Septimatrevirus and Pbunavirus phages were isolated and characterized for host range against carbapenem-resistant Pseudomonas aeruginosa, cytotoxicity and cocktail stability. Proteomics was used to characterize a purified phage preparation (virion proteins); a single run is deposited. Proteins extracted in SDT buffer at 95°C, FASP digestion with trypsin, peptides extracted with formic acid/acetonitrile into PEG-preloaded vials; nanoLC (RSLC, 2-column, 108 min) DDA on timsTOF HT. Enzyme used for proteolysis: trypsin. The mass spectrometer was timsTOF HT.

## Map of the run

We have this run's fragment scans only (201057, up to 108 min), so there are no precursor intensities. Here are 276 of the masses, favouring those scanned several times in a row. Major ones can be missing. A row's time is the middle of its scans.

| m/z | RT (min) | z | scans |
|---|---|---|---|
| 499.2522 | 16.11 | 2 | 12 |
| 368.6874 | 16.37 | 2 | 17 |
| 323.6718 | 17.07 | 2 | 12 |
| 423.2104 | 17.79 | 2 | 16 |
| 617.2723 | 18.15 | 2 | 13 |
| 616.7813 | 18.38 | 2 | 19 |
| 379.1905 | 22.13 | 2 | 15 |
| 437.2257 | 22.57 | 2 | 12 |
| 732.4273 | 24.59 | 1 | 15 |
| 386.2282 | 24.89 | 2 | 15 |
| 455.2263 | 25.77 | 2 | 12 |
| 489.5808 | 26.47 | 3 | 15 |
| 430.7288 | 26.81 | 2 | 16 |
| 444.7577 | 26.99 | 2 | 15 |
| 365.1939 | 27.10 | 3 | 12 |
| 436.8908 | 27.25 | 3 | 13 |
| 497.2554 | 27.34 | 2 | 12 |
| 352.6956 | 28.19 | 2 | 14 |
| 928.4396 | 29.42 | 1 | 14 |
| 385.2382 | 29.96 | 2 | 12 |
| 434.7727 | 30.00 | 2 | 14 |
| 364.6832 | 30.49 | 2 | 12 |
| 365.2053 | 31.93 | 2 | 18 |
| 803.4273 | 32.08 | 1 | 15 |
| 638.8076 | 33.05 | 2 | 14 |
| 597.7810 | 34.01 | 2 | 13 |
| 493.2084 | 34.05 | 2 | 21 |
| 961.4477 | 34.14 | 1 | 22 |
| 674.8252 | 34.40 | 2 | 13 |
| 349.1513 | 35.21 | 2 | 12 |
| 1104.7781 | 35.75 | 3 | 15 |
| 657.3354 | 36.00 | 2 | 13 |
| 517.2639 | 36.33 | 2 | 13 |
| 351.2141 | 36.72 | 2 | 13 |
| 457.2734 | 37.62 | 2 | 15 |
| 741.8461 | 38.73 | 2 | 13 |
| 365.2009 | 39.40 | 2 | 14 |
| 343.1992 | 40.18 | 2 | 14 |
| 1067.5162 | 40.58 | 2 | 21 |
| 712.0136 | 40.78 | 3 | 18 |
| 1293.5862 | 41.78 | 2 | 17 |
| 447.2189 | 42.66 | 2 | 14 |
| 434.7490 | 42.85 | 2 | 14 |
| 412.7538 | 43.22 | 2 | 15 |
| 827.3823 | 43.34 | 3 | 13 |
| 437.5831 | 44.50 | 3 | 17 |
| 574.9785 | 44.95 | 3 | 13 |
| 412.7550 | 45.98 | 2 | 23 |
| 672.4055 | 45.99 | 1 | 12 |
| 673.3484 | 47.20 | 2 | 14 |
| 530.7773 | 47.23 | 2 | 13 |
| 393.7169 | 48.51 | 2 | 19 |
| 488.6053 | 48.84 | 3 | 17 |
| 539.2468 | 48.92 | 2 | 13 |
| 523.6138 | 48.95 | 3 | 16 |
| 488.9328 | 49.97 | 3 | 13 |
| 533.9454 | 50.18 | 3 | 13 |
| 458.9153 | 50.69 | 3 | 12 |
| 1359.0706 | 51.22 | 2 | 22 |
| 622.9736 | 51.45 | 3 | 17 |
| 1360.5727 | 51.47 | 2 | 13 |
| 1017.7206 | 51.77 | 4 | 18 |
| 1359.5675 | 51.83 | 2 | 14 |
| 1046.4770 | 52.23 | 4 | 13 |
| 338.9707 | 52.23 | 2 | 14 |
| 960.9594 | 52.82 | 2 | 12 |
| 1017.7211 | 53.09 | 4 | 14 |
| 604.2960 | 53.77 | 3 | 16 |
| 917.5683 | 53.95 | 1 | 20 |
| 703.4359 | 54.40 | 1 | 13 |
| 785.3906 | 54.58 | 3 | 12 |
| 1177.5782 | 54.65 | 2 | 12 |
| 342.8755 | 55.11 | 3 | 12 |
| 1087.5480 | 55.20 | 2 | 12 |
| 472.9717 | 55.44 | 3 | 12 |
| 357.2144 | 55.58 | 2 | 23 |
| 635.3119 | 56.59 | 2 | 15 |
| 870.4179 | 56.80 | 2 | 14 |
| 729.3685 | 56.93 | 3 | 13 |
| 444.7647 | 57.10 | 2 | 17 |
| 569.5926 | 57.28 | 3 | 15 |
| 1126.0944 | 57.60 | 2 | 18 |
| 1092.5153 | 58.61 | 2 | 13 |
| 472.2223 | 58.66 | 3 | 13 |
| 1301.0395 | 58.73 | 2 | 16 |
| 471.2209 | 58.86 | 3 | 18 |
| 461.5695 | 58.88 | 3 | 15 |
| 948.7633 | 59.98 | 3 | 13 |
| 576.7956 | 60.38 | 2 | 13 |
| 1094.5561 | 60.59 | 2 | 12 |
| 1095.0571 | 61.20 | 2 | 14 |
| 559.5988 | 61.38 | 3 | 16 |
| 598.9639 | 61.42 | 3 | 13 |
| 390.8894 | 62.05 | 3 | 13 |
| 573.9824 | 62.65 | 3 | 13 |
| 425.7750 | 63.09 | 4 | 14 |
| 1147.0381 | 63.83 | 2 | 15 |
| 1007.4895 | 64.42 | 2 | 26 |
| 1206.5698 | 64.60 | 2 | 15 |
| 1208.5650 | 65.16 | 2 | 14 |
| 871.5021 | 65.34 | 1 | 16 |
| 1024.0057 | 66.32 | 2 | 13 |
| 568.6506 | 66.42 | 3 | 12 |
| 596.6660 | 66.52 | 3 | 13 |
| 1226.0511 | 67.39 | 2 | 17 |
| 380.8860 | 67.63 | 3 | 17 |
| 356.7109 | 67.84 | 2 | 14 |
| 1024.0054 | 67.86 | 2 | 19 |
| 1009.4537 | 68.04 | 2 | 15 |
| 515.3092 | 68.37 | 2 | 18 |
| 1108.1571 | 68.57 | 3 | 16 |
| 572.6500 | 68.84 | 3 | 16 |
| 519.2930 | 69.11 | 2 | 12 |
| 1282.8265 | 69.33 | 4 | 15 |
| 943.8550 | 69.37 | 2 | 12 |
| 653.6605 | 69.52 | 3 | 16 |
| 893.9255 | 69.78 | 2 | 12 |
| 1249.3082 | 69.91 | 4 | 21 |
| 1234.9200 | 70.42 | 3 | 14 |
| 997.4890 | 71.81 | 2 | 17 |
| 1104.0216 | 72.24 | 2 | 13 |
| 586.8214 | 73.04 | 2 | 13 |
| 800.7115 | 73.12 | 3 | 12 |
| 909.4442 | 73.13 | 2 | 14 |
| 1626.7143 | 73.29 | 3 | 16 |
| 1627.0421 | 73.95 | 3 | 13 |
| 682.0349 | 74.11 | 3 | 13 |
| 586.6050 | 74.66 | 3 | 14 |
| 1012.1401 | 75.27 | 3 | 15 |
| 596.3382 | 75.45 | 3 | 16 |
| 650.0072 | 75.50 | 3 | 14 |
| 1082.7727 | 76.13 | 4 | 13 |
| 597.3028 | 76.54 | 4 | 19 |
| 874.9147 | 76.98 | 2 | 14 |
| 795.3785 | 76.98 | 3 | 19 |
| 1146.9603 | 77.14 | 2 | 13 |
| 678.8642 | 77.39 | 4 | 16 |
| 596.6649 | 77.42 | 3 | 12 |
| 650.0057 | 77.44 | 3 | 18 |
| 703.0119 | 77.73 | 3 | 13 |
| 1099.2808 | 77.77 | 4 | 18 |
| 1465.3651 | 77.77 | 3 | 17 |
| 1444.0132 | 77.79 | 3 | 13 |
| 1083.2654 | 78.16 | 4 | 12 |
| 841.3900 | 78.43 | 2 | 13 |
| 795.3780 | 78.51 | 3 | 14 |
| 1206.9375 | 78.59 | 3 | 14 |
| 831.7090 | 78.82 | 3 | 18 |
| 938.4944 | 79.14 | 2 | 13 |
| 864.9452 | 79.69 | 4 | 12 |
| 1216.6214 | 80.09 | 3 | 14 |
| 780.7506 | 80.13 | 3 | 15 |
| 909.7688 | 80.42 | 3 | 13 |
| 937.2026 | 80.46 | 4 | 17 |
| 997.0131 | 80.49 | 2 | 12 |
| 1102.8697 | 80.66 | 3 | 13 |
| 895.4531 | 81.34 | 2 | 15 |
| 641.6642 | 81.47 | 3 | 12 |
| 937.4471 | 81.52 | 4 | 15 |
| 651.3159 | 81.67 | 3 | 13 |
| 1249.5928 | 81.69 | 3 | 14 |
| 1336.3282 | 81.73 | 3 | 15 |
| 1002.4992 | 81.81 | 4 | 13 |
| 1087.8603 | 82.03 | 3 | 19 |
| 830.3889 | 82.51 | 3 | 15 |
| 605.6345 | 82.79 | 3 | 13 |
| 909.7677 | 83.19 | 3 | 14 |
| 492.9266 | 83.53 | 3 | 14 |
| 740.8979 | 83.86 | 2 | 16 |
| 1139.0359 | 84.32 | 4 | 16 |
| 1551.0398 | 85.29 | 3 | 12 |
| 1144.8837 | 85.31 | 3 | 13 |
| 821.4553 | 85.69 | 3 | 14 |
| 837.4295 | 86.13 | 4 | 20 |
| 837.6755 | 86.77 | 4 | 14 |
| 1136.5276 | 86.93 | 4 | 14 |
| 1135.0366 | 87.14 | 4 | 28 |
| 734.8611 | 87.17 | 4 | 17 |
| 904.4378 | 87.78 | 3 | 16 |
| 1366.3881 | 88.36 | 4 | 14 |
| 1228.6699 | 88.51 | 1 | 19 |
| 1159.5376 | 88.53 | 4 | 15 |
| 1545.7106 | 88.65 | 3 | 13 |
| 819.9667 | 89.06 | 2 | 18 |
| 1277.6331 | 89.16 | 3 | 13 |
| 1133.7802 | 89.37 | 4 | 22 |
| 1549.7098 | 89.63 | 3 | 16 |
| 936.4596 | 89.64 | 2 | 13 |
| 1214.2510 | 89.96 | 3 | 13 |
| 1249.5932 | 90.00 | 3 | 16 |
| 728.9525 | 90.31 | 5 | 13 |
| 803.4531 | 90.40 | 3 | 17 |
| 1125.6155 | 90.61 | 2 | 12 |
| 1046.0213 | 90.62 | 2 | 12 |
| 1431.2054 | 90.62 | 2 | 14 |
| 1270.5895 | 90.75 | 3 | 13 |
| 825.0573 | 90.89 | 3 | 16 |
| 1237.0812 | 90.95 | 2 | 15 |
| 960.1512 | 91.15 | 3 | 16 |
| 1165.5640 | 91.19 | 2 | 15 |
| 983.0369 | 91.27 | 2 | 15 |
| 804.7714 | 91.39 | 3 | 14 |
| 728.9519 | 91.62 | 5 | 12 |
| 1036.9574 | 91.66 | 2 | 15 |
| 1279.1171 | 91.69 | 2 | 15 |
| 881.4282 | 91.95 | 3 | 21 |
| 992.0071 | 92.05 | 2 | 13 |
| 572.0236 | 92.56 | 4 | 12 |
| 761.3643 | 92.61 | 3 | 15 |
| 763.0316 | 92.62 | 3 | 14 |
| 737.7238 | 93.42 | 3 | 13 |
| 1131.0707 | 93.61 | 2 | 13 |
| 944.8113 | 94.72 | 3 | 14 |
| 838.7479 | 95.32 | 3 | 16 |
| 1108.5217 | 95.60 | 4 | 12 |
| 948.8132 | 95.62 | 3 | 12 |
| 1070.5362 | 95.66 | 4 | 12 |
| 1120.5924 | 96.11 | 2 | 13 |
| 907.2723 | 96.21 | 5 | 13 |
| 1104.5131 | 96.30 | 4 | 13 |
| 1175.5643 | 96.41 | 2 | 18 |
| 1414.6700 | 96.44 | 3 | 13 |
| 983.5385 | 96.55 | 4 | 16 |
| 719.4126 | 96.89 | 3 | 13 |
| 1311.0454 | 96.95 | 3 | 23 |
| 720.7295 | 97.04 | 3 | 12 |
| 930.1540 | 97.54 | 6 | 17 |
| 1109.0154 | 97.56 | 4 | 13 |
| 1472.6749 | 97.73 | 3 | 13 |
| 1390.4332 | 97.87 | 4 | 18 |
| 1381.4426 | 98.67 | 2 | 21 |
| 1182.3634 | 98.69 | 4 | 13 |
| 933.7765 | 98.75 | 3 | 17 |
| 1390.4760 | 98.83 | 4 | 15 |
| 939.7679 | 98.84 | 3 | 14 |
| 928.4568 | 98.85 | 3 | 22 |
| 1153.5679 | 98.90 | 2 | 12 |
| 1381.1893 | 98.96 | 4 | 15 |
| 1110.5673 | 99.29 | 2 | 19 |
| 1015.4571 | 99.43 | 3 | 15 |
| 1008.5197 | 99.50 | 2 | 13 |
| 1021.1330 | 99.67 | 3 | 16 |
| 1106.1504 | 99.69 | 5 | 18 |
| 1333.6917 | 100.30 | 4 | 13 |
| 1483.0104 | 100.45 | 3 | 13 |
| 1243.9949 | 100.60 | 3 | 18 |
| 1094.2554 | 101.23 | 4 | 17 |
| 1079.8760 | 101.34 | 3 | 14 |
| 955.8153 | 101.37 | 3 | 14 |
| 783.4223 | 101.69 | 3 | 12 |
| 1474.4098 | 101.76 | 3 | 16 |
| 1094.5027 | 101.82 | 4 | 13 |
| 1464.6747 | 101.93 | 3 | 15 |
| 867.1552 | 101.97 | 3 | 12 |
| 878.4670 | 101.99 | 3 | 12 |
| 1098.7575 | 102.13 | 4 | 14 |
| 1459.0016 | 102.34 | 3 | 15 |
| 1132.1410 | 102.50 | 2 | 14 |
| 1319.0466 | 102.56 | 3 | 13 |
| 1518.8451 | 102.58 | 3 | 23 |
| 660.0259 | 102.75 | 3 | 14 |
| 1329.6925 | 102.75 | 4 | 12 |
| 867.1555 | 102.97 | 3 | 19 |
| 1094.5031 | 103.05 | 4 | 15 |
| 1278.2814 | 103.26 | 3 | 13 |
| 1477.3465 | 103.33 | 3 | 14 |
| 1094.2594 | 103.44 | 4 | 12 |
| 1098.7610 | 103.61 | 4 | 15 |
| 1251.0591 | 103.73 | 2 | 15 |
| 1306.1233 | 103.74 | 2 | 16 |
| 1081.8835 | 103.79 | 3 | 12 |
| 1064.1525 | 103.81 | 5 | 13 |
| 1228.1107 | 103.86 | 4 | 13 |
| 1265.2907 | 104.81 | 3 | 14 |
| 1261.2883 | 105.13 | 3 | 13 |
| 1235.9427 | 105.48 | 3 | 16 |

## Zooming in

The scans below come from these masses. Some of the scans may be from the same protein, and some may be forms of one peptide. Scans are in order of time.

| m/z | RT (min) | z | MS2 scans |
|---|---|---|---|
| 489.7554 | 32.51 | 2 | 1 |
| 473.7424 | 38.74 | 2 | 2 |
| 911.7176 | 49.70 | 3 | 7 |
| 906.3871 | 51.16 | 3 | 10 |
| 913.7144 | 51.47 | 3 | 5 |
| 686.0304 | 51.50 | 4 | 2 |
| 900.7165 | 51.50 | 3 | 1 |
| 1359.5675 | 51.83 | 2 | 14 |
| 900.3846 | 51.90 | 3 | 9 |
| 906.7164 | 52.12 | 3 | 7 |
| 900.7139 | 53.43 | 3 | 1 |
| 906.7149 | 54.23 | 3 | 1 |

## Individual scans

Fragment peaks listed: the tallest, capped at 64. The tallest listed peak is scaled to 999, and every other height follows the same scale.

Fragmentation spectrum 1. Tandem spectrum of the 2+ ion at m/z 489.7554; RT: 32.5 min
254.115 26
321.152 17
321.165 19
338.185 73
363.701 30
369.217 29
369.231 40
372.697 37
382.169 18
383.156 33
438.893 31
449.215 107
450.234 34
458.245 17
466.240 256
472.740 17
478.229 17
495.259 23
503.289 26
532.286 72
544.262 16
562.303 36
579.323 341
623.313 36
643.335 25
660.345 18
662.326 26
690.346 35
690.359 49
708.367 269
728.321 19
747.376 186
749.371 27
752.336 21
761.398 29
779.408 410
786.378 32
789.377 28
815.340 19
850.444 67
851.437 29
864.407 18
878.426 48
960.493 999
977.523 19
Fragment matches:
m/z 338.185: y2+ +YR
m/z 466.240: y3+ +Q
m/z 579.323: y4+ +I
m/z 708.367: y5+ +E
m/z 779.408: y6+ +A
m/z 850.444: y7+ +A
m/z 321.152: y2-NH3+
m/z 449.215: y3-NH3+
m/z 562.303: y4-NH3+
m/z 690.359: y5-H2O+
m/z 761.398: y6-H2O+
m/z 254.115: b3-NH3+
m/z 382.169: b4-H2O+
m/z 383.156: b4-NH3+
m/z 495.259: b5-H2O+
m/z 623.313: b6-H2O+
m/z 786.378: b7-H2O+
What it could be:
1) QAAEIQYR (firm, 99%)

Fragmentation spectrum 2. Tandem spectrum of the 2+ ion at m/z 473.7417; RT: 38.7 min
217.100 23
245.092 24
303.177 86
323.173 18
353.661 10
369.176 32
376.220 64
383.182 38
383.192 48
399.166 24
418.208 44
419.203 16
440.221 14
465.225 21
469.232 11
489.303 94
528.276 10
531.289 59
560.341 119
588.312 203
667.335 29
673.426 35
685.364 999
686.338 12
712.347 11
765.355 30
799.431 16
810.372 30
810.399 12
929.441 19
Fragment matches:
m/z 303.177: y2+ +QR
m/z 418.208: y3+ +D
m/z 531.289: y4+ +L
m/z 588.312: y5+ +G
m/z 685.364: y6+ +P
m/z 245.092: b2-NH3+
m/z 399.166: b4-NH3+
m/z 465.225: parent-NH3++
m/z 383.192: int. PGLD
What it could be:
1) FNPGLDQR (firm, 99%)

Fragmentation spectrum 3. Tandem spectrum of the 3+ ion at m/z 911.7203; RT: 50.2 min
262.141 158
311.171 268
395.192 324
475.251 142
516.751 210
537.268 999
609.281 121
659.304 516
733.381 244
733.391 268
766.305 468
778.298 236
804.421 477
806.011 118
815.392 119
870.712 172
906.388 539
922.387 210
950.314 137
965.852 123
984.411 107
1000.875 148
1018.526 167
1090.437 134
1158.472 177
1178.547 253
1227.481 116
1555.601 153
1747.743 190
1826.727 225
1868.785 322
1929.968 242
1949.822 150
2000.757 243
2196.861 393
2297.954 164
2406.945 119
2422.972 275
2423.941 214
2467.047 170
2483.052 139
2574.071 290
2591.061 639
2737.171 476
Fragment matches: no ion series assigned
What it could be: none found

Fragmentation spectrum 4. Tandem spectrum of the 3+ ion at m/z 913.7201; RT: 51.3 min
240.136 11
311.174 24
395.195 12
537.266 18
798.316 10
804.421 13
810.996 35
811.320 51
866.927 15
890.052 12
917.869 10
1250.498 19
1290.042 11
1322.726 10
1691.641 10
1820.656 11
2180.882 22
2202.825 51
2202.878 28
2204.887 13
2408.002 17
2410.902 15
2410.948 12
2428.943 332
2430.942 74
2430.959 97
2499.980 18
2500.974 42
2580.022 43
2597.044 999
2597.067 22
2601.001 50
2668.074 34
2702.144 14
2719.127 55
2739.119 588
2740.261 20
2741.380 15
Fragment matches:
m/z 1250.498: y11+
m/z 1820.656: y16+
m/z 2202.878: y20+
m/z 2428.943: y22+ +PE
m/z 2499.980: y23+ +A
m/z 2597.044: y24+ +P
m/z 2668.074: y25+ +A
m/z 240.136: b3+ +AAP
m/z 311.174: b4+ +A
m/z 537.266: b6+ +PE
m/z 804.421: b9+ +PVA
m/z 2410.948: y22-H2O+
m/z 2580.022: y24-NH3+
m/z 2739.119: parent+
m/z 395.195: int. PAPE
m/z 2500.974: y23+ M+1
What it could be:
1) AAPAPEPVADVC(cam)SDSDNDGVC(cam)DNVDK with a sodium ion in place of a proton (+21.982 Da) (unlocalised) (tentative, 40%)

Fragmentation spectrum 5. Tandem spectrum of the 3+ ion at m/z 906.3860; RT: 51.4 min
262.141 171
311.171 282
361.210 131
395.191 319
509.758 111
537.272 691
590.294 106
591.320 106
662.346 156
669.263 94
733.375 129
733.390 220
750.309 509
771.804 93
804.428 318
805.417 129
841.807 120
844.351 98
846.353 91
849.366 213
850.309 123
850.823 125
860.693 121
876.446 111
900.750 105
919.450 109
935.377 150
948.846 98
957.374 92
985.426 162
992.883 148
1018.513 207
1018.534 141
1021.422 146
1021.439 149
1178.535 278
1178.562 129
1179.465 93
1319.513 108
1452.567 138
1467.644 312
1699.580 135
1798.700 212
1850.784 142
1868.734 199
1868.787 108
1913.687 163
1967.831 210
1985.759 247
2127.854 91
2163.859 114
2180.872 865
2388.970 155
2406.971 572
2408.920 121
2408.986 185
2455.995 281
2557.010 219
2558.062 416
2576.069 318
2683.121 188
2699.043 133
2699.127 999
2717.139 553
Fragment matches:
m/z 262.141: y2+ +DK
m/z 361.210: y3+ +V
m/z 750.309: y6+ +C(cam)DN
m/z 849.366: y7+ +V
m/z 1021.422: y9+ +DG
m/z 669.263: y12++ +SDN
m/z 1452.567: y13+ +D
m/z 850.309: y15++ +C(cam)S
m/z 1798.700: y16+ +V
m/z 1913.687: y17+ +D
m/z 957.374: y17++
m/z 992.883: y18++ +A
m/z 2180.872: y20+ +PV
m/z 2406.971: y22+ +PE
m/z 311.171: b4+
m/z 537.272: b6+ +PE
m/z 733.390: b8+ +PV
m/z 804.428: b9+ +A
m/z 919.450: b10+ +D
m/z 1018.513: b11+ +V
m/z 1178.562: b12+ +C(cam)
m/z 1467.644: b15+ +SDS
m/z 1868.787: b19+
m/z 1967.831: b20+ +V
m/z 2127.854: b21+ +C(cam)
m/z 2455.995: b24+ +DNV
m/z 1319.513: y12-H2O+
m/z 841.807: y15-NH3++
m/z 948.846: y17-NH3++
m/z 2163.859: y20-NH3+
m/z 2388.970: y22-H2O+
m/z 2557.010: y24-H2O+
m/z 2558.062: y24-NH3+
m/z 1850.784: b19-H2O+
m/z 2717.139: parent+
m/z 395.191: int. PAPE
What it could be:
1) AAPAPEPVADVC(cam)SDSDNDGVC(cam)DNVDK (firm, 99%)

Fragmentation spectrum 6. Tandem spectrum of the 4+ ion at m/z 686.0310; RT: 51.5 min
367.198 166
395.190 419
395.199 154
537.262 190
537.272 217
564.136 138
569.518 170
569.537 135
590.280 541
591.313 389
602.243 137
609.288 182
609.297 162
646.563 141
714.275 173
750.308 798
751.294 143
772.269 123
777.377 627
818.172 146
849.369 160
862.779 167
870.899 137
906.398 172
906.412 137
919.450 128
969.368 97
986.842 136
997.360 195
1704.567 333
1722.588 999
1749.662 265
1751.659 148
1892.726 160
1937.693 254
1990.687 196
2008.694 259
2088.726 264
Fragment matches:
m/z 590.280: y5+
m/z 750.308: y6+ +C(cam)
m/z 849.369: y7+ +V
m/z 906.398: y8+ +G
m/z 1937.693: y17+
m/z 2008.694: y18+ +A
m/z 537.262: b6+
m/z 919.450: b10+
m/z 1892.726: b19+
m/z 1990.687: y18-H2O+
m/z 395.190: int. PAPE
m/z 591.313: int. PAPEPV
m/z 609.288: int. PEPVAD
What it could be:
1) AAPAPEPVADVC(cam)SDSDNDGVC(cam)DNVDK with an aluminium ion in place of three protons (+23.958 Da) (unlocalised) (tentative, 40%)

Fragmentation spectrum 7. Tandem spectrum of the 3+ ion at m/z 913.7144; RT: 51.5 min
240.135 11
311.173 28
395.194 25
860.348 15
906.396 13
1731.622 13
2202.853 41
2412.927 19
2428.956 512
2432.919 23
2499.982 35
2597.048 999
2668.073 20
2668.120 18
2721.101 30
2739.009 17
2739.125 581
Fragment matches:
m/z 906.396: y8+
m/z 2202.853: y20+
m/z 2428.956: y22+ +PE
m/z 2499.982: y23+ +A
m/z 2597.048: y24+ +P
m/z 2668.073: y25+ +A
m/z 240.135: b3+ +AAP
m/z 311.173: b4+ +A
m/z 2739.125: parent+
m/z 395.194: int. PAPE
What it could be:
1) AAPAPEPVADVC(cam)SDSDNDGVC(cam)DNVDK plus a sodium ion in place of a proton (+21.982 Da), site not determined (tentative, 40%)

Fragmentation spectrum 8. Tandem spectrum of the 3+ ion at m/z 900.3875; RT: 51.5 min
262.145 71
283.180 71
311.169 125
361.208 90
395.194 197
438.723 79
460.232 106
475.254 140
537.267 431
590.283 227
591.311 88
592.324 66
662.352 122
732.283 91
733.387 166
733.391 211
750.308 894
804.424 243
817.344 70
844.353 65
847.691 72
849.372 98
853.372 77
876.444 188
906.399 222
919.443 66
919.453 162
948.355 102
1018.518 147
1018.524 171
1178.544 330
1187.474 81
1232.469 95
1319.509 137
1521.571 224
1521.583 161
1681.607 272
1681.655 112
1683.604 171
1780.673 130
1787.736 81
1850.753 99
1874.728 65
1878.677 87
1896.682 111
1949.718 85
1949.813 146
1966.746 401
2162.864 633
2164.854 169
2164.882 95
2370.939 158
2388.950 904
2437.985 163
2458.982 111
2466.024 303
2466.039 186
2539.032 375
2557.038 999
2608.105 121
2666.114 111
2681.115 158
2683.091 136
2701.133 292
Fragment matches:
m/z 361.208: y3+ +VDK
m/z 475.254: y4+ +N
m/z 590.283: y5+ +D
m/z 750.308: y6+ +C(cam)
m/z 849.372: y7+ +V
m/z 906.399: y8+ +G
m/z 1232.469: y11+ +D(-h2o)ND
m/z 1319.509: y12+ +S
m/z 1521.571: y14+ +SD
m/z 1681.607: y15+ +C(cam)
m/z 1780.673: y16+ +V
m/z 948.355: y17++ +D
m/z 1966.746: y18+ +A
m/z 2162.864: y20+ +PV
m/z 2388.950: y22+ +PE
m/z 2557.038: y24+ +PA
m/z 311.169: b4+
m/z 537.267: b6+ +PE
m/z 733.387: b8+ +PV
m/z 804.424: b9+ +A
m/z 919.453: b10+ +D
m/z 1018.518: b11+ +V
m/z 1178.544: b12+ +C(cam)
m/z 1850.753: b19+
m/z 1949.813: b20+ +V
m/z 2437.985: b24+
m/z 1878.677: y17-NH3+
m/z 1949.718: y18-NH3+
m/z 2370.939: y22-H2O+
m/z 2539.032: y24-H2O+
m/z 395.194: int. PAPE
m/z 591.311: int. PAPEPV
What it could be:
1) AAPAPEPVADVC(cam)SDSD(-h2o)NDGVC(cam)DNVDK (speculative, 35%)
2) AAPAPEPVADVC(cam)SDSDND(-h2o)GVC(cam)DNVDK (speculative, 35%)
3) AAPAPEPVADVC(cam)SDS(-h2o)DNDGVC(cam)DNVDK (speculative, 10%)
These differ only in where the modification sits.

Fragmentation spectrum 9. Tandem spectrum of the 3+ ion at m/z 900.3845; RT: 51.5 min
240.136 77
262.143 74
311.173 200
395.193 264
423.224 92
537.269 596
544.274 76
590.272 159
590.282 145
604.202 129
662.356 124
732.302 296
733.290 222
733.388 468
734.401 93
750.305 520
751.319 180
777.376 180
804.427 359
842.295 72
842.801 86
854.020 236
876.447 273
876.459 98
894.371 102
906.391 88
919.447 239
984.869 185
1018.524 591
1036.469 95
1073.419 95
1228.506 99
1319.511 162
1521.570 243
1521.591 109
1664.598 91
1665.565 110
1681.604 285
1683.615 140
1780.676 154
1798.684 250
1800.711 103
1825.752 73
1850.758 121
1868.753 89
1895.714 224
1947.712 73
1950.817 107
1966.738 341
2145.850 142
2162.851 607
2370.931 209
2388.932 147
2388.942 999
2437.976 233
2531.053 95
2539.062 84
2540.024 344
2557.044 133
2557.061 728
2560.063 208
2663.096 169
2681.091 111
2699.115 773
Fragment matches:
m/z 262.143: y2+ +DK
m/z 590.282: y5+ +DNV
m/z 750.305: y6+ +C(cam)
m/z 906.391: y8+ +GV
m/z 1319.511: y12+
m/z 1521.570: y14+ +SD
m/z 1681.604: y15+ +C(cam)
m/z 1780.676: y16+ +V
m/z 1895.714: y17+ +D
m/z 1966.738: y18+ +A
m/z 2162.851: y20+ +PV
m/z 2388.942: y22+ +PE
m/z 2557.044: y24+ +PA
m/z 240.136: b3+ +AAP
m/z 311.173: b4+ +A
m/z 537.269: b6+ +PE
m/z 733.388: b8+ +PV
m/z 804.427: b9+ +A
m/z 919.447: b10+ +D
m/z 1018.524: b11+ +V
m/z 1850.758: b19+
m/z 2437.976: b24+
m/z 732.302: y6-H2O+
m/z 733.290: y6-NH3+
m/z 1664.598: y15-NH3+
m/z 2145.850: y20-NH3+
m/z 1073.419: y20-NH3++
m/z 2370.931: y22-H2O+
m/z 2539.062: y24-H2O+
m/z 2540.024: y24-NH3+
m/z 894.371: parent-H2O+++
m/z 2699.115: parent+
m/z 395.193: int. PAPE
m/z 423.224: int. PEPV
What it could be:
1) AAPAPEPVADVC(cam)SDSDND(-h2o)GVC(cam)DNVDK (speculative, 30%)
2) AAPAPEPVADVC(cam)SDSD(-h2o)NDGVC(cam)DNVDK (speculative, 30%)
3) AAPAPEPVADVC(cam)SDS(-h2o)DNDGVC(cam)DNVDK (speculative, 25%)
These differ only in where the modification sits.

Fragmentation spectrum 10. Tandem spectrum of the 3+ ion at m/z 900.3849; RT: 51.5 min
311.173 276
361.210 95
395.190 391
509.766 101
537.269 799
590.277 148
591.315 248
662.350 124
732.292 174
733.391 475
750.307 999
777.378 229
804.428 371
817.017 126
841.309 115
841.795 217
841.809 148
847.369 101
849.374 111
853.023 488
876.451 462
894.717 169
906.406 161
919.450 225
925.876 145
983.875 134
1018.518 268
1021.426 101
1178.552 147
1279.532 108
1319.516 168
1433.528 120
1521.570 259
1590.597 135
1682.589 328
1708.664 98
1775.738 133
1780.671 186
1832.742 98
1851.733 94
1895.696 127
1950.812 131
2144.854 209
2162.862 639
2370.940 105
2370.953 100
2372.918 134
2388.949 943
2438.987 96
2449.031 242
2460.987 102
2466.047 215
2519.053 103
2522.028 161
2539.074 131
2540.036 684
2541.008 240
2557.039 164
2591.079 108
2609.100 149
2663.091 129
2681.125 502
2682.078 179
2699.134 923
Fragment matches:
m/z 361.210: y3+ +VDK
m/z 590.277: y5+ +DN
m/z 750.307: y6+ +C(cam)
m/z 849.374: y7+ +V
m/z 906.406: y8+ +G
m/z 1021.426: y9+ +D
m/z 1319.516: y12+ +SD(-h2o)N
m/z 1521.570: y14+ +SD
m/z 841.309: y15++ +C(cam)
m/z 1780.671: y16+ +V
m/z 1895.696: y17+ +D
m/z 983.875: y18++ +A
m/z 2162.862: y20+ +PV
m/z 2388.949: y22+ +PE
m/z 2557.039: y24+ +PA
m/z 853.023: y24+++
m/z 311.173: b4+
m/z 537.269: b6+ +PE
m/z 733.391: b8+ +PV
m/z 804.428: b9+ +A
m/z 919.450: b10+ +D
m/z 1018.518: b11+ +V
m/z 1178.552: b12+ +C(cam)
m/z 732.292: y6-H2O+
m/z 2144.854: y20-H2O+
m/z 2370.940: y22-H2O+
m/z 2540.036: y24-NH3+
m/z 1775.738: b18-H2O+
m/z 1832.742: b19-H2O+
m/z 2699.134: parent+
m/z 395.190: int. PAPE
m/z 591.315: int. PAPEPV
m/z 841.809: y15++ M+1
What it could be:
1) AAPAPEPVADVC(cam)SDSD(-h2o)NDGVC(cam)DNVDK (tentative, 40%)
2) AAPAPEPVADVC(cam)SDS(-h2o)DNDGVC(cam)DNVDK (speculative, 30%)
3) AAPAPEPVADVC(cam)SD(-h2o)SDNDGVC(cam)DNVDK (speculative, 5%)
4) AAPAPEPVADVC(cam)S(-h2o)DSDNDGVC(cam)DNVDK (speculative, 5%)
These differ only in where the modification sits.

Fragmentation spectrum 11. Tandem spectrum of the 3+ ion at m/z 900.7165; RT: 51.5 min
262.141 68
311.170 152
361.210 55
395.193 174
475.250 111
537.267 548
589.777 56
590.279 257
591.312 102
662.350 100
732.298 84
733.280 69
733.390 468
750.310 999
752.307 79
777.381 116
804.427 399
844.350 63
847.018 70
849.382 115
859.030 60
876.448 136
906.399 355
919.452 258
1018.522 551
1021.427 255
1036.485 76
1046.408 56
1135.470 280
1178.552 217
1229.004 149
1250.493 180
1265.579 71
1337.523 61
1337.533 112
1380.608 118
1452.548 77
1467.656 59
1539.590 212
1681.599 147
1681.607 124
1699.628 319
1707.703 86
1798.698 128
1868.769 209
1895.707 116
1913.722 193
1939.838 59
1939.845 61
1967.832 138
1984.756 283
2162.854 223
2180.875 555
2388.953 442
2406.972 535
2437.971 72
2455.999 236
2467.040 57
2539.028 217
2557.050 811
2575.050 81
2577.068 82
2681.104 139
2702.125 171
Fragment matches: no ion series assigned
What it could be: no peptide assigned

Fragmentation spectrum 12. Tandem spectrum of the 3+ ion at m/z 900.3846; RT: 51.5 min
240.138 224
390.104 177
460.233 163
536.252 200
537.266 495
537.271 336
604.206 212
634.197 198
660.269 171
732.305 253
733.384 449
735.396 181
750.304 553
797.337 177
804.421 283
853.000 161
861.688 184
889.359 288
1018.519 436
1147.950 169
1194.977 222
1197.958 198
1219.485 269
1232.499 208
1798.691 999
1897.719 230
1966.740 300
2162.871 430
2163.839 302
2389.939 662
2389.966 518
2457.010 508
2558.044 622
Fragment matches:
m/z 750.304: y6+
m/z 1232.499: y11+
m/z 660.269: y12++ +S
m/z 1966.740: y18+
m/z 2162.871: y20+ +PV
m/z 1194.977: y22++ +PE
m/z 240.138: b3+ +AAP
m/z 537.266: b6+ +APE
m/z 733.384: b8+ +PV
m/z 804.421: b9+ +A
m/z 1018.519: b11+ +DV
m/z 732.305: y6-H2O+
m/z 889.359: y8-NH3+
What it could be:
1) AAPAPEPVADVC(cam)SDSD(-h2o)NDGVC(cam)DNVDK (speculative, 15%)
2) AAPAPEPVADVC(cam)SDSDND(-h2o)GVC(cam)DNVDK (speculative, 15%)
These differ only in where the modification sits.

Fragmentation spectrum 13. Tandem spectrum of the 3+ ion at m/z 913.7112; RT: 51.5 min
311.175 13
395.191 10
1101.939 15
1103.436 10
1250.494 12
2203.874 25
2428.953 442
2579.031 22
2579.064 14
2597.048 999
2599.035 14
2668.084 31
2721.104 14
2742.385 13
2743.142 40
Fragment matches:
m/z 1101.939: y20++
m/z 2428.953: y22+ +PE
m/z 1250.494: y23++ +A
m/z 2597.048: y24+ +P
m/z 2668.084: y25+ +A
m/z 311.175: b4+
m/z 2579.031: y24-H2O+
m/z 395.191: int. PAPE
What it could be:
1) AAPAPEPVADVC(cam)SDSDNDGVC(cam)DNVDK, carrying a sodium ion in place of a proton (+21.982 Da) at an undetermined site (tentative, 40%)

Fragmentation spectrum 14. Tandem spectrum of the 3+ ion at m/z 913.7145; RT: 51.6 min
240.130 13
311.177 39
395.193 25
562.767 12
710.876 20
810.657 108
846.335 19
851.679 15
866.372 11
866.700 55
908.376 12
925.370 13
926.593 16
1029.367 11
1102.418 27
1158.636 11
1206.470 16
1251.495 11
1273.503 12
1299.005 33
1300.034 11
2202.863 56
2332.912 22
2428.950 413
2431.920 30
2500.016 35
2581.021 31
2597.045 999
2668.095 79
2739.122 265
Fragment matches:
m/z 2202.863: y20+
m/z 2428.950: y22+ +PE
m/z 2500.016: y23+ +A
m/z 2597.045: y24+ +P
m/z 1299.005: y24++
m/z 2668.095: y25+ +A
m/z 240.130: b3+ +AAP
m/z 311.177: b4+ +A
m/z 1206.470: y22-NH3++
m/z 2739.122: parent+
m/z 395.193: int. PAPE
What it could be:
1) AAPAPEPVADVC(cam)SDSDNDGVC(cam)DNVDK + a sodium ion in place of a proton (+21.982 Da) (site open) (tentative, 40%)

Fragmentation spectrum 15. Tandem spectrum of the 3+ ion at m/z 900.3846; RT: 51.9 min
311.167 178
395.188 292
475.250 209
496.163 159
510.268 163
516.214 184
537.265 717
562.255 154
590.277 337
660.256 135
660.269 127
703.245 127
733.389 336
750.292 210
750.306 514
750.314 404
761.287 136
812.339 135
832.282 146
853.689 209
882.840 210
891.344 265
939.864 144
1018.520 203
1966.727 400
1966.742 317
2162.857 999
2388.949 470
Fragment matches:
m/z 475.250: y4+
m/z 590.277: y5+ +D
m/z 750.306: y6+ +C(cam)
m/z 660.256: y12++
m/z 761.287: y14++ +SD
m/z 1966.742: y18+
m/z 2162.857: y20+ +PV
m/z 2388.949: y22+ +PE
m/z 311.167: b4+
m/z 537.265: b6+ +PE
m/z 733.389: b8+ +PV
m/z 1018.520: b11+ +ADV
m/z 395.188: int. PAPE
What it could be:
1) AAPAPEPVADVC(cam)SDSD(-h2o)NDGVC(cam)DNVDK (speculative, 10%)
2) AAPAPEPVADVC(cam)SDSDND(-h2o)GVC(cam)DNVDK (speculative, 10%)
3) AAPAPEPVADVC(cam)SDS(-h2o)DNDGVC(cam)DNVDK (speculative, 5%)
4) AAPAPEPVADVC(cam)SD(-h2o)SDNDGVC(cam)DNVDK (speculative, 5%)
These differ only in where the modification sits.

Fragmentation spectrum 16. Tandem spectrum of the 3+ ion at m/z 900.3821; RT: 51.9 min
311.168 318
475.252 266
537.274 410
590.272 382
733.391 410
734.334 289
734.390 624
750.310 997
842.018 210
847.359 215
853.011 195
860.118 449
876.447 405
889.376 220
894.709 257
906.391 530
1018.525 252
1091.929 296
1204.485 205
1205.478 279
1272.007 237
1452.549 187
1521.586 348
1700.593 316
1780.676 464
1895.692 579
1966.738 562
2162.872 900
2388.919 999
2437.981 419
Fragment matches:
m/z 475.252: y4+
m/z 590.272: y5+ +D
m/z 750.310: y6+ +C(cam)
m/z 906.391: y8+ +GV
m/z 1452.549: y13+
m/z 1521.586: y14+ +S(-h2o)
m/z 1780.676: y16+ +VC(cam)
m/z 1895.692: y17+ +D
m/z 1966.738: y18+ +A
m/z 2162.872: y20+ +PV
m/z 2388.919: y22+ +PE
m/z 311.168: b4+
m/z 537.274: b6+ +PE
m/z 733.391: b8+ +PV
m/z 1018.525: b11+ +ADV
m/z 2437.981: b24+
m/z 889.376: y8-NH3+
m/z 894.709: parent-NH3+++
What it could be:
1) AAPAPEPVADVC(cam)S(-h2o)DSDNDGVC(cam)DNVDK (tentative, 45%)
2) AAPAPEPVADVC(cam)SDSD(-h2o)NDGVC(cam)DNVDK (speculative, 10%)
3) AAPAPEPVADVC(cam)SDSDND(-h2o)GVC(cam)DNVDK (speculative, 10%)
4) AAPAPEPVADVC(cam)SD(-h2o)SDNDGVC(cam)DNVDK (speculative, 10%)
These differ only in where the modification sits.

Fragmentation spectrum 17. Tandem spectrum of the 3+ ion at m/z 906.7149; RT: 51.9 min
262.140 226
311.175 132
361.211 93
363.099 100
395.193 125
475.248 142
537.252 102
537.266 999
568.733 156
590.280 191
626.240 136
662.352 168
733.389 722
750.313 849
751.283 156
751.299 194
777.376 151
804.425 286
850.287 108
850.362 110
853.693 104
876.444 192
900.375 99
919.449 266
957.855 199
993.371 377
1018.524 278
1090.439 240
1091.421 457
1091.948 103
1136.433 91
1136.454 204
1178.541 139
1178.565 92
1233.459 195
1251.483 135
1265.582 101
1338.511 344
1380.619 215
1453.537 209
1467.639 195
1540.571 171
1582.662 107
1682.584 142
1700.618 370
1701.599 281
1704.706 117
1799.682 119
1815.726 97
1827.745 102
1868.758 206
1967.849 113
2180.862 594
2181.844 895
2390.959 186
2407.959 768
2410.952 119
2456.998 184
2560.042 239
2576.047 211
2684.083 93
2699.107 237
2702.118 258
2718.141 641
Relative to scan 5, the neutral mass is about 0.99 Da heavier. Recurring here: that scan's b9+, b10+, b11+, b12+, b15+, y2+, y3+ and y6+. Moved by the same mass, divided by the ion's charge: scan 5's b24+ to 2456.998, y13+ to 1453.537, y16+ to 1799.682, y17++ to 957.855, y18++ to 993.371.
Fragment matches:
m/z 262.140: y2+ +DK
m/z 361.211: y3+ +V
m/z 475.248: y4+ +N
m/z 590.280: y5+ +D
m/z 750.313: y6+ +C(cam)
m/z 1136.454: y10+
m/z 568.733: y10++
m/z 1251.483: y11+ +D
m/z 626.240: y11++
m/z 1338.511: y12+ +S
m/z 1453.537: y13+ +D
m/z 1540.571: y14+ +S
m/z 1700.618: y15+ +C(cam)
m/z 1799.682: y16+ +V
m/z 957.855: y17++ +D
m/z 993.371: y18++ +A
m/z 2181.844: y20+ +PV
m/z 1091.421: y20++
m/z 2407.959: y22+ +PE
m/z 2576.047: y24+ +PA
m/z 311.175: b4+
m/z 537.266: b6+ +PE
m/z 733.389: b8+ +PV
m/z 804.425: b9+ +A
m/z 919.449: b10+ +D
m/z 1018.524: b11+ +V
m/z 1178.541: b12+ +C(cam)
m/z 1265.582: b13+ +S
m/z 1380.619: b14+ +D
m/z 1467.639: b15+ +S
m/z 1582.662: b16+ +D
m/z 2456.998: b24+
m/z 1233.459: y11-H2O+
m/z 1682.584: y15-H2O+
m/z 2390.959: y22-NH3+
m/z 363.099: int. C(cam)SD
m/z 395.193: int. PAPE
What it could be:
1) AAPAPEPVADVC(cam)SDSDN(deam)DGVC(cam)DNVDK (tentative, 60%)

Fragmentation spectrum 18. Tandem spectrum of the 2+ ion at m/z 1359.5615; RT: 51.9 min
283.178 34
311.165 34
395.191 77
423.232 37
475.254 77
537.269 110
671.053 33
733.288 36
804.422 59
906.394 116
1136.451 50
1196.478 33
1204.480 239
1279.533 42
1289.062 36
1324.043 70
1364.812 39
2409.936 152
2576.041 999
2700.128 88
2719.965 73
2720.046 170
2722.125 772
Relative to scan 5, the neutral mass is about 0.97 Da heavier. The peaks in common include that scan's b4+, b6+ and b9+.
Fragment matches:
m/z 475.254: y4+
m/z 906.394: y8+
m/z 1136.451: y10+ +N(deam)D
m/z 1204.480: y22++
m/z 2576.041: y24+ +PA
m/z 1324.043: y25++ +A
m/z 311.165: b4+
m/z 537.269: b6+ +PE
m/z 804.422: b9+ +PVA
m/z 733.288: y6-NH3+
m/z 1279.533: y24-H2O++
m/z 283.178: a4+
m/z 395.191: int. PAPE
What it could be:
1) AAPAPEPVADVC(cam)SDSDN(deam)DGVC(cam)DNVDK (good, 85%)

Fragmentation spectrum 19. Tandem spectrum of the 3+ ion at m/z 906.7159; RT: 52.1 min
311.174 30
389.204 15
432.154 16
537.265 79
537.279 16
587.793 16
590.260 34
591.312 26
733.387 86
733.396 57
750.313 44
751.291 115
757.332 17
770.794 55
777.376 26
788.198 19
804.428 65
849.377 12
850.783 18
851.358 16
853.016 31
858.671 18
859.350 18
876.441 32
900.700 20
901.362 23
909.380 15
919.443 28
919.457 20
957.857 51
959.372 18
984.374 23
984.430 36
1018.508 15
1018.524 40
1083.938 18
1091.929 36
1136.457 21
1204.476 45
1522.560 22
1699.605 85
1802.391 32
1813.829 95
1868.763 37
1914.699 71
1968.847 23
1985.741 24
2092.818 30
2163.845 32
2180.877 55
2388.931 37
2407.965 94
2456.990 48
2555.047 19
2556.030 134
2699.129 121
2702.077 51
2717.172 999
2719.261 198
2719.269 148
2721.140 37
The same neutral mass as scan 18, in a different charge state and at about the same time. Shared peaks include that scan's b4+, b6+, b9+, y10+ and y22++.
Fragment matches:
m/z 750.313: y6+
m/z 849.377: y7+ +V
m/z 1136.457: y10+ +N(deam)DG
m/z 770.794: y14++
m/z 1914.699: y17+ +DVC(cam)
m/z 957.857: y17++
m/z 1985.741: y18+ +A
m/z 2407.965: y22+
m/z 1204.476: y22++
m/z 859.350: y24+++ +PA
m/z 311.174: b4+
m/z 537.265: b6+ +PE
m/z 733.387: b8+ +PV
m/z 804.428: b9+ +A
m/z 919.457: b10+ +D
m/z 1018.524: b11+ +V
m/z 1968.847: b20+
m/z 2456.990: b24+
m/z 1522.560: y14-H2O+
m/z 984.374: y18-H2O++
m/z 2163.845: y20-H2O+
m/z 900.700: parent-H2O+++
m/z 432.154: int. DGVC(cam)
m/z 591.312: int. PAPEPV
What it could be:
1) AAPAPEPVADVC(cam)SDSDN(deam)DGVC(cam)DNVDK (fair, 75%)
2) AAPAPEPVADVC(cam)SDSDNDGVC(cam)DN(deam)VDK (speculative, 10%)
These differ only in where the modification sits.

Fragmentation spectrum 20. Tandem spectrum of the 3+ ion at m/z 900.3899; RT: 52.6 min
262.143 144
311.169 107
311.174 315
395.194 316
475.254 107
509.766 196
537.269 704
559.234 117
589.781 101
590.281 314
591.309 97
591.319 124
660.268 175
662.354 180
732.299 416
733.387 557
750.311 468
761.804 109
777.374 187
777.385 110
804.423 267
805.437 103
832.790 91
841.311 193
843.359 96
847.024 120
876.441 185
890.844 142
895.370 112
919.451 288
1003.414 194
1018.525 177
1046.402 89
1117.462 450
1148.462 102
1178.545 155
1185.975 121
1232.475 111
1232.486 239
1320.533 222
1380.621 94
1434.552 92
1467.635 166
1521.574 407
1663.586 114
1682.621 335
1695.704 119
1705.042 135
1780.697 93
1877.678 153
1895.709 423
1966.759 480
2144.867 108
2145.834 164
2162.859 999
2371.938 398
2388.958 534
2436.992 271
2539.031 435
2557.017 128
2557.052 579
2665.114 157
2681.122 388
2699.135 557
Fragment matches: no ion series assigned
What it could be: no confident match

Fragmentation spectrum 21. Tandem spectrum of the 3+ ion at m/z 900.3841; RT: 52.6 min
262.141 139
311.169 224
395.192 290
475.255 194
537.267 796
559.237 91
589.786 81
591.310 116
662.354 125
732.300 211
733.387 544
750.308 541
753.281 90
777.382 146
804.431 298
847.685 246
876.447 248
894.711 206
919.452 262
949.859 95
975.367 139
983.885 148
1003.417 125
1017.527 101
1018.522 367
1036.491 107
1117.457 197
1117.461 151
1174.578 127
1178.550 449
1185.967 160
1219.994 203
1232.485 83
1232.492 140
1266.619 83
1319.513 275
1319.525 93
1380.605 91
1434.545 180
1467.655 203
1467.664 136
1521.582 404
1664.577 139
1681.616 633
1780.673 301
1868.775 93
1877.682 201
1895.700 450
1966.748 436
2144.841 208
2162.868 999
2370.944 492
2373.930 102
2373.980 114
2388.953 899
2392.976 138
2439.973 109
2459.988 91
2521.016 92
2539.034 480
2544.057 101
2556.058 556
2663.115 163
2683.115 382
Against scan 5, the neutral mass is about 18.01 Da lighter. Recurring here: that scan's b8+, b9+, b10+, b11+, b12+, b15+, y2+ and y6+. Moved by the same mass, divided by the ion's charge: that scan's y9+ to 1003.417, y13+ to 1434.545, y16+ to 1780.673, y17+ to 1895.700, y18++ to 983.885.
Fragment matches:
m/z 262.141: y2+ +DK
m/z 475.255: y4+ +NV
m/z 750.308: y6+ +C(cam)D
m/z 1003.417: y9+ +D(-h2o)GV
m/z 1117.457: y10+ +N
m/z 559.237: y10++
m/z 1232.485: y11+ +D
m/z 1319.513: y12+ +S
m/z 1434.545: y13+ +D
m/z 1521.582: y14+ +S
m/z 1681.616: y15+ +C(cam)
m/z 1780.673: y16+ +V
m/z 1895.700: y17+ +D
m/z 1966.748: y18+ +A
m/z 983.885: y18++
m/z 2162.868: y20+ +PV
m/z 2388.953: y22+ +PE
m/z 2459.988: y23+ +A
m/z 311.169: b4+
m/z 537.267: b6+ +PE
m/z 733.387: b8+ +PV
m/z 804.431: b9+ +A
m/z 919.452: b10+ +D
m/z 1018.522: b11+ +V
m/z 1178.550: b12+ +C(cam)
m/z 1380.605: b14+ +SD
m/z 1467.655: b15+ +S
m/z 732.300: y6-H2O+
m/z 1664.577: y15-NH3+
m/z 1877.682: y17-H2O+
m/z 975.367: y18-NH3++
m/z 2144.841: y20-H2O+
m/z 2370.944: y22-H2O+
m/z 1185.967: y22-H2O++
m/z 2539.034: y24-H2O+
m/z 894.711: parent-NH3+++
m/z 395.192: int. PAPE
m/z 591.310: int. PAPEPV
What it could be:
1) AAPAPEPVADVC(cam)SDSDND(-h2o)GVC(cam)DNVDK (fair, 80%)

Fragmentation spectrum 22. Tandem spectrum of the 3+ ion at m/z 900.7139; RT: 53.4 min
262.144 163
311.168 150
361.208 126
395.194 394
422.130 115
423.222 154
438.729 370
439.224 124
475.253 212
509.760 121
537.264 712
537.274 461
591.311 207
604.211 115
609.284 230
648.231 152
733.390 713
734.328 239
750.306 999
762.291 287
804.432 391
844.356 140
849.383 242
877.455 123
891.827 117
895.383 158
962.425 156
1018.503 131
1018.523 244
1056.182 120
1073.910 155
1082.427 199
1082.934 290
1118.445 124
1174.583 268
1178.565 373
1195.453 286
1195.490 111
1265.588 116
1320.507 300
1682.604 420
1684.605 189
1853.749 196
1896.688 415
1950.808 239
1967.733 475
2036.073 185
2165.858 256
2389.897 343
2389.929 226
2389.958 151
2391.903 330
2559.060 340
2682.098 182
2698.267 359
Against scan 5, the neutral mass is about 17.02 Da lighter. Shared peaks include that scan's b8+, b9+, b11+, b12+, y2+, y3+, y6+ and y7+. Moved by the same mass: scan 5's b20+ to 1950.808, y17+ to 1896.688, y22+ to 2389.929.
Fragment matches:
m/z 262.144: y2+ +DK
m/z 361.208: y3+ +V
m/z 475.253: y4+ +N
m/z 750.306: y6+ +C(cam)D
m/z 849.383: y7+ +V
m/z 1118.445: y10+ +N(-nh3)DG
m/z 1320.507: y12+ +SD
m/z 1682.604: y15+ +C(cam)SD
m/z 1896.688: y17+ +DV
m/z 1967.733: y18+ +A
m/z 1082.427: y20++ +PV
m/z 2389.929: y22+ +PE
m/z 1195.490: y22++
m/z 311.168: b4+
m/z 537.264: b6+ +PE
m/z 733.390: b8+ +PV
m/z 804.432: b9+ +A
m/z 1018.523: b11+ +DV
m/z 1178.565: b12+ +C(cam)
m/z 1265.588: b13+ +S
m/z 1950.808: b20+
m/z 1073.910: y20-NH3++
m/z 395.194: int. PAPE
m/z 423.222: int. PEPV
m/z 1082.934: y20++ M+1
What it could be:
1) AAPAPEPVADVC(cam)SDSDN(-nh3)DGVC(cam)DNVDK (fair, 70%)

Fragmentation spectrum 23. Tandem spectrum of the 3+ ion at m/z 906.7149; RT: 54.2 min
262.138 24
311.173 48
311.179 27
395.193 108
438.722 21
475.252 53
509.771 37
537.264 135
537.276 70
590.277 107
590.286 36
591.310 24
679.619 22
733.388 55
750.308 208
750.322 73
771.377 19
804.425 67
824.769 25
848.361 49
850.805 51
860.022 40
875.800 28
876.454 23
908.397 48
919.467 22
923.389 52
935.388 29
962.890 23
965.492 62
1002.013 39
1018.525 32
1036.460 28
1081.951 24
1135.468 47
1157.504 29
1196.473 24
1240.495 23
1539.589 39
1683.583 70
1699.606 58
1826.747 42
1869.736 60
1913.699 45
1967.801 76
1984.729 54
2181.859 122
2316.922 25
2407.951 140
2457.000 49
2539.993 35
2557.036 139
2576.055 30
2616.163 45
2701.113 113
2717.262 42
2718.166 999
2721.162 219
Fragment matches:
m/z 262.138: y2+ +DK
m/z 475.252: y4+ +NV
m/z 590.277: y5+ +D
m/z 750.308: y6+ +C(cam)
m/z 1135.468: y10+
m/z 1539.589: y14+
m/z 1699.606: y15+ +C(cam)
m/z 1913.699: y17+ +DV
m/z 1984.729: y18+ +A
m/z 311.173: b4+
m/z 537.264: b6+ +PE
m/z 733.388: b8+ +PV
m/z 804.425: b9+ +A
m/z 919.467: b10+ +D
m/z 1018.525: b11+ +V
m/z 1967.801: b20+
m/z 1081.951: y20-H2O++
m/z 2557.036: y24-H2O+
m/z 395.193: int. PAPE
m/z 591.310: int. PAPEPV
What it could be:
1) AAPAPEPVADVC(cam)SDSDNDGVC(cam)DNVDK as its M+1 isotope (tentative, 50%)
2) AAPAPEPVADVC(cam)SDSDN(deam)DGVC(cam)DNVDK (speculative, 5%)
Either deamidation, or the instrument picked a heavier isotope.

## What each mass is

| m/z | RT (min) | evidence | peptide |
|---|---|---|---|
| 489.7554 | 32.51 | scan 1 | QAAEIQYR |
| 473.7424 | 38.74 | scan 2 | FNPGLDQR |
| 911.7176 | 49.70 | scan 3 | unassigned |
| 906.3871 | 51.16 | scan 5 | AAPAPEPVADVC(cam)SDSDNDGVC(cam)DNVDK |
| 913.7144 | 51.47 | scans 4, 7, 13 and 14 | AAPAPEPVADVC(cam)SDSDNDGVC(cam)DNVDK + a sodium ion in place of a proton (+21.982 Da) (site open) (only a guess) |
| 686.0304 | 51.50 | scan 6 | AAPAPEPVADVC(cam)SDSDNDGVC(cam)DNVDK and an aluminium ion in place of three protons (+23.958 Da), position not fixed by the fragments (only a guess) |
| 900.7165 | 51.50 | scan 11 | unassigned |
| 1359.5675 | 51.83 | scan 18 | AAPAPEPVADVC(cam)SDSDN(deam)DGVC(cam)DNVDK |
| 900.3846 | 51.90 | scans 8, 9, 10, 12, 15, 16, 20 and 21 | AAPAPEPVADVC(cam)SDSDND(-h2o)GVC(cam)DNVDK (uncertain) |
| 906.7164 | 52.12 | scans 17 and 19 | AAPAPEPVADVC(cam)SDSDN(deam)DGVC(cam)DNVDK (site uncertain) |
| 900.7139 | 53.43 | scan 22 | AAPAPEPVADVC(cam)SDSDN(-nh3)DGVC(cam)DNVDK (uncertain) |
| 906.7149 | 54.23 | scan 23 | AAPAPEPVADVC(cam)SDSDNDGVC(cam)DNVDK as its M+1 isotope (uncertain) |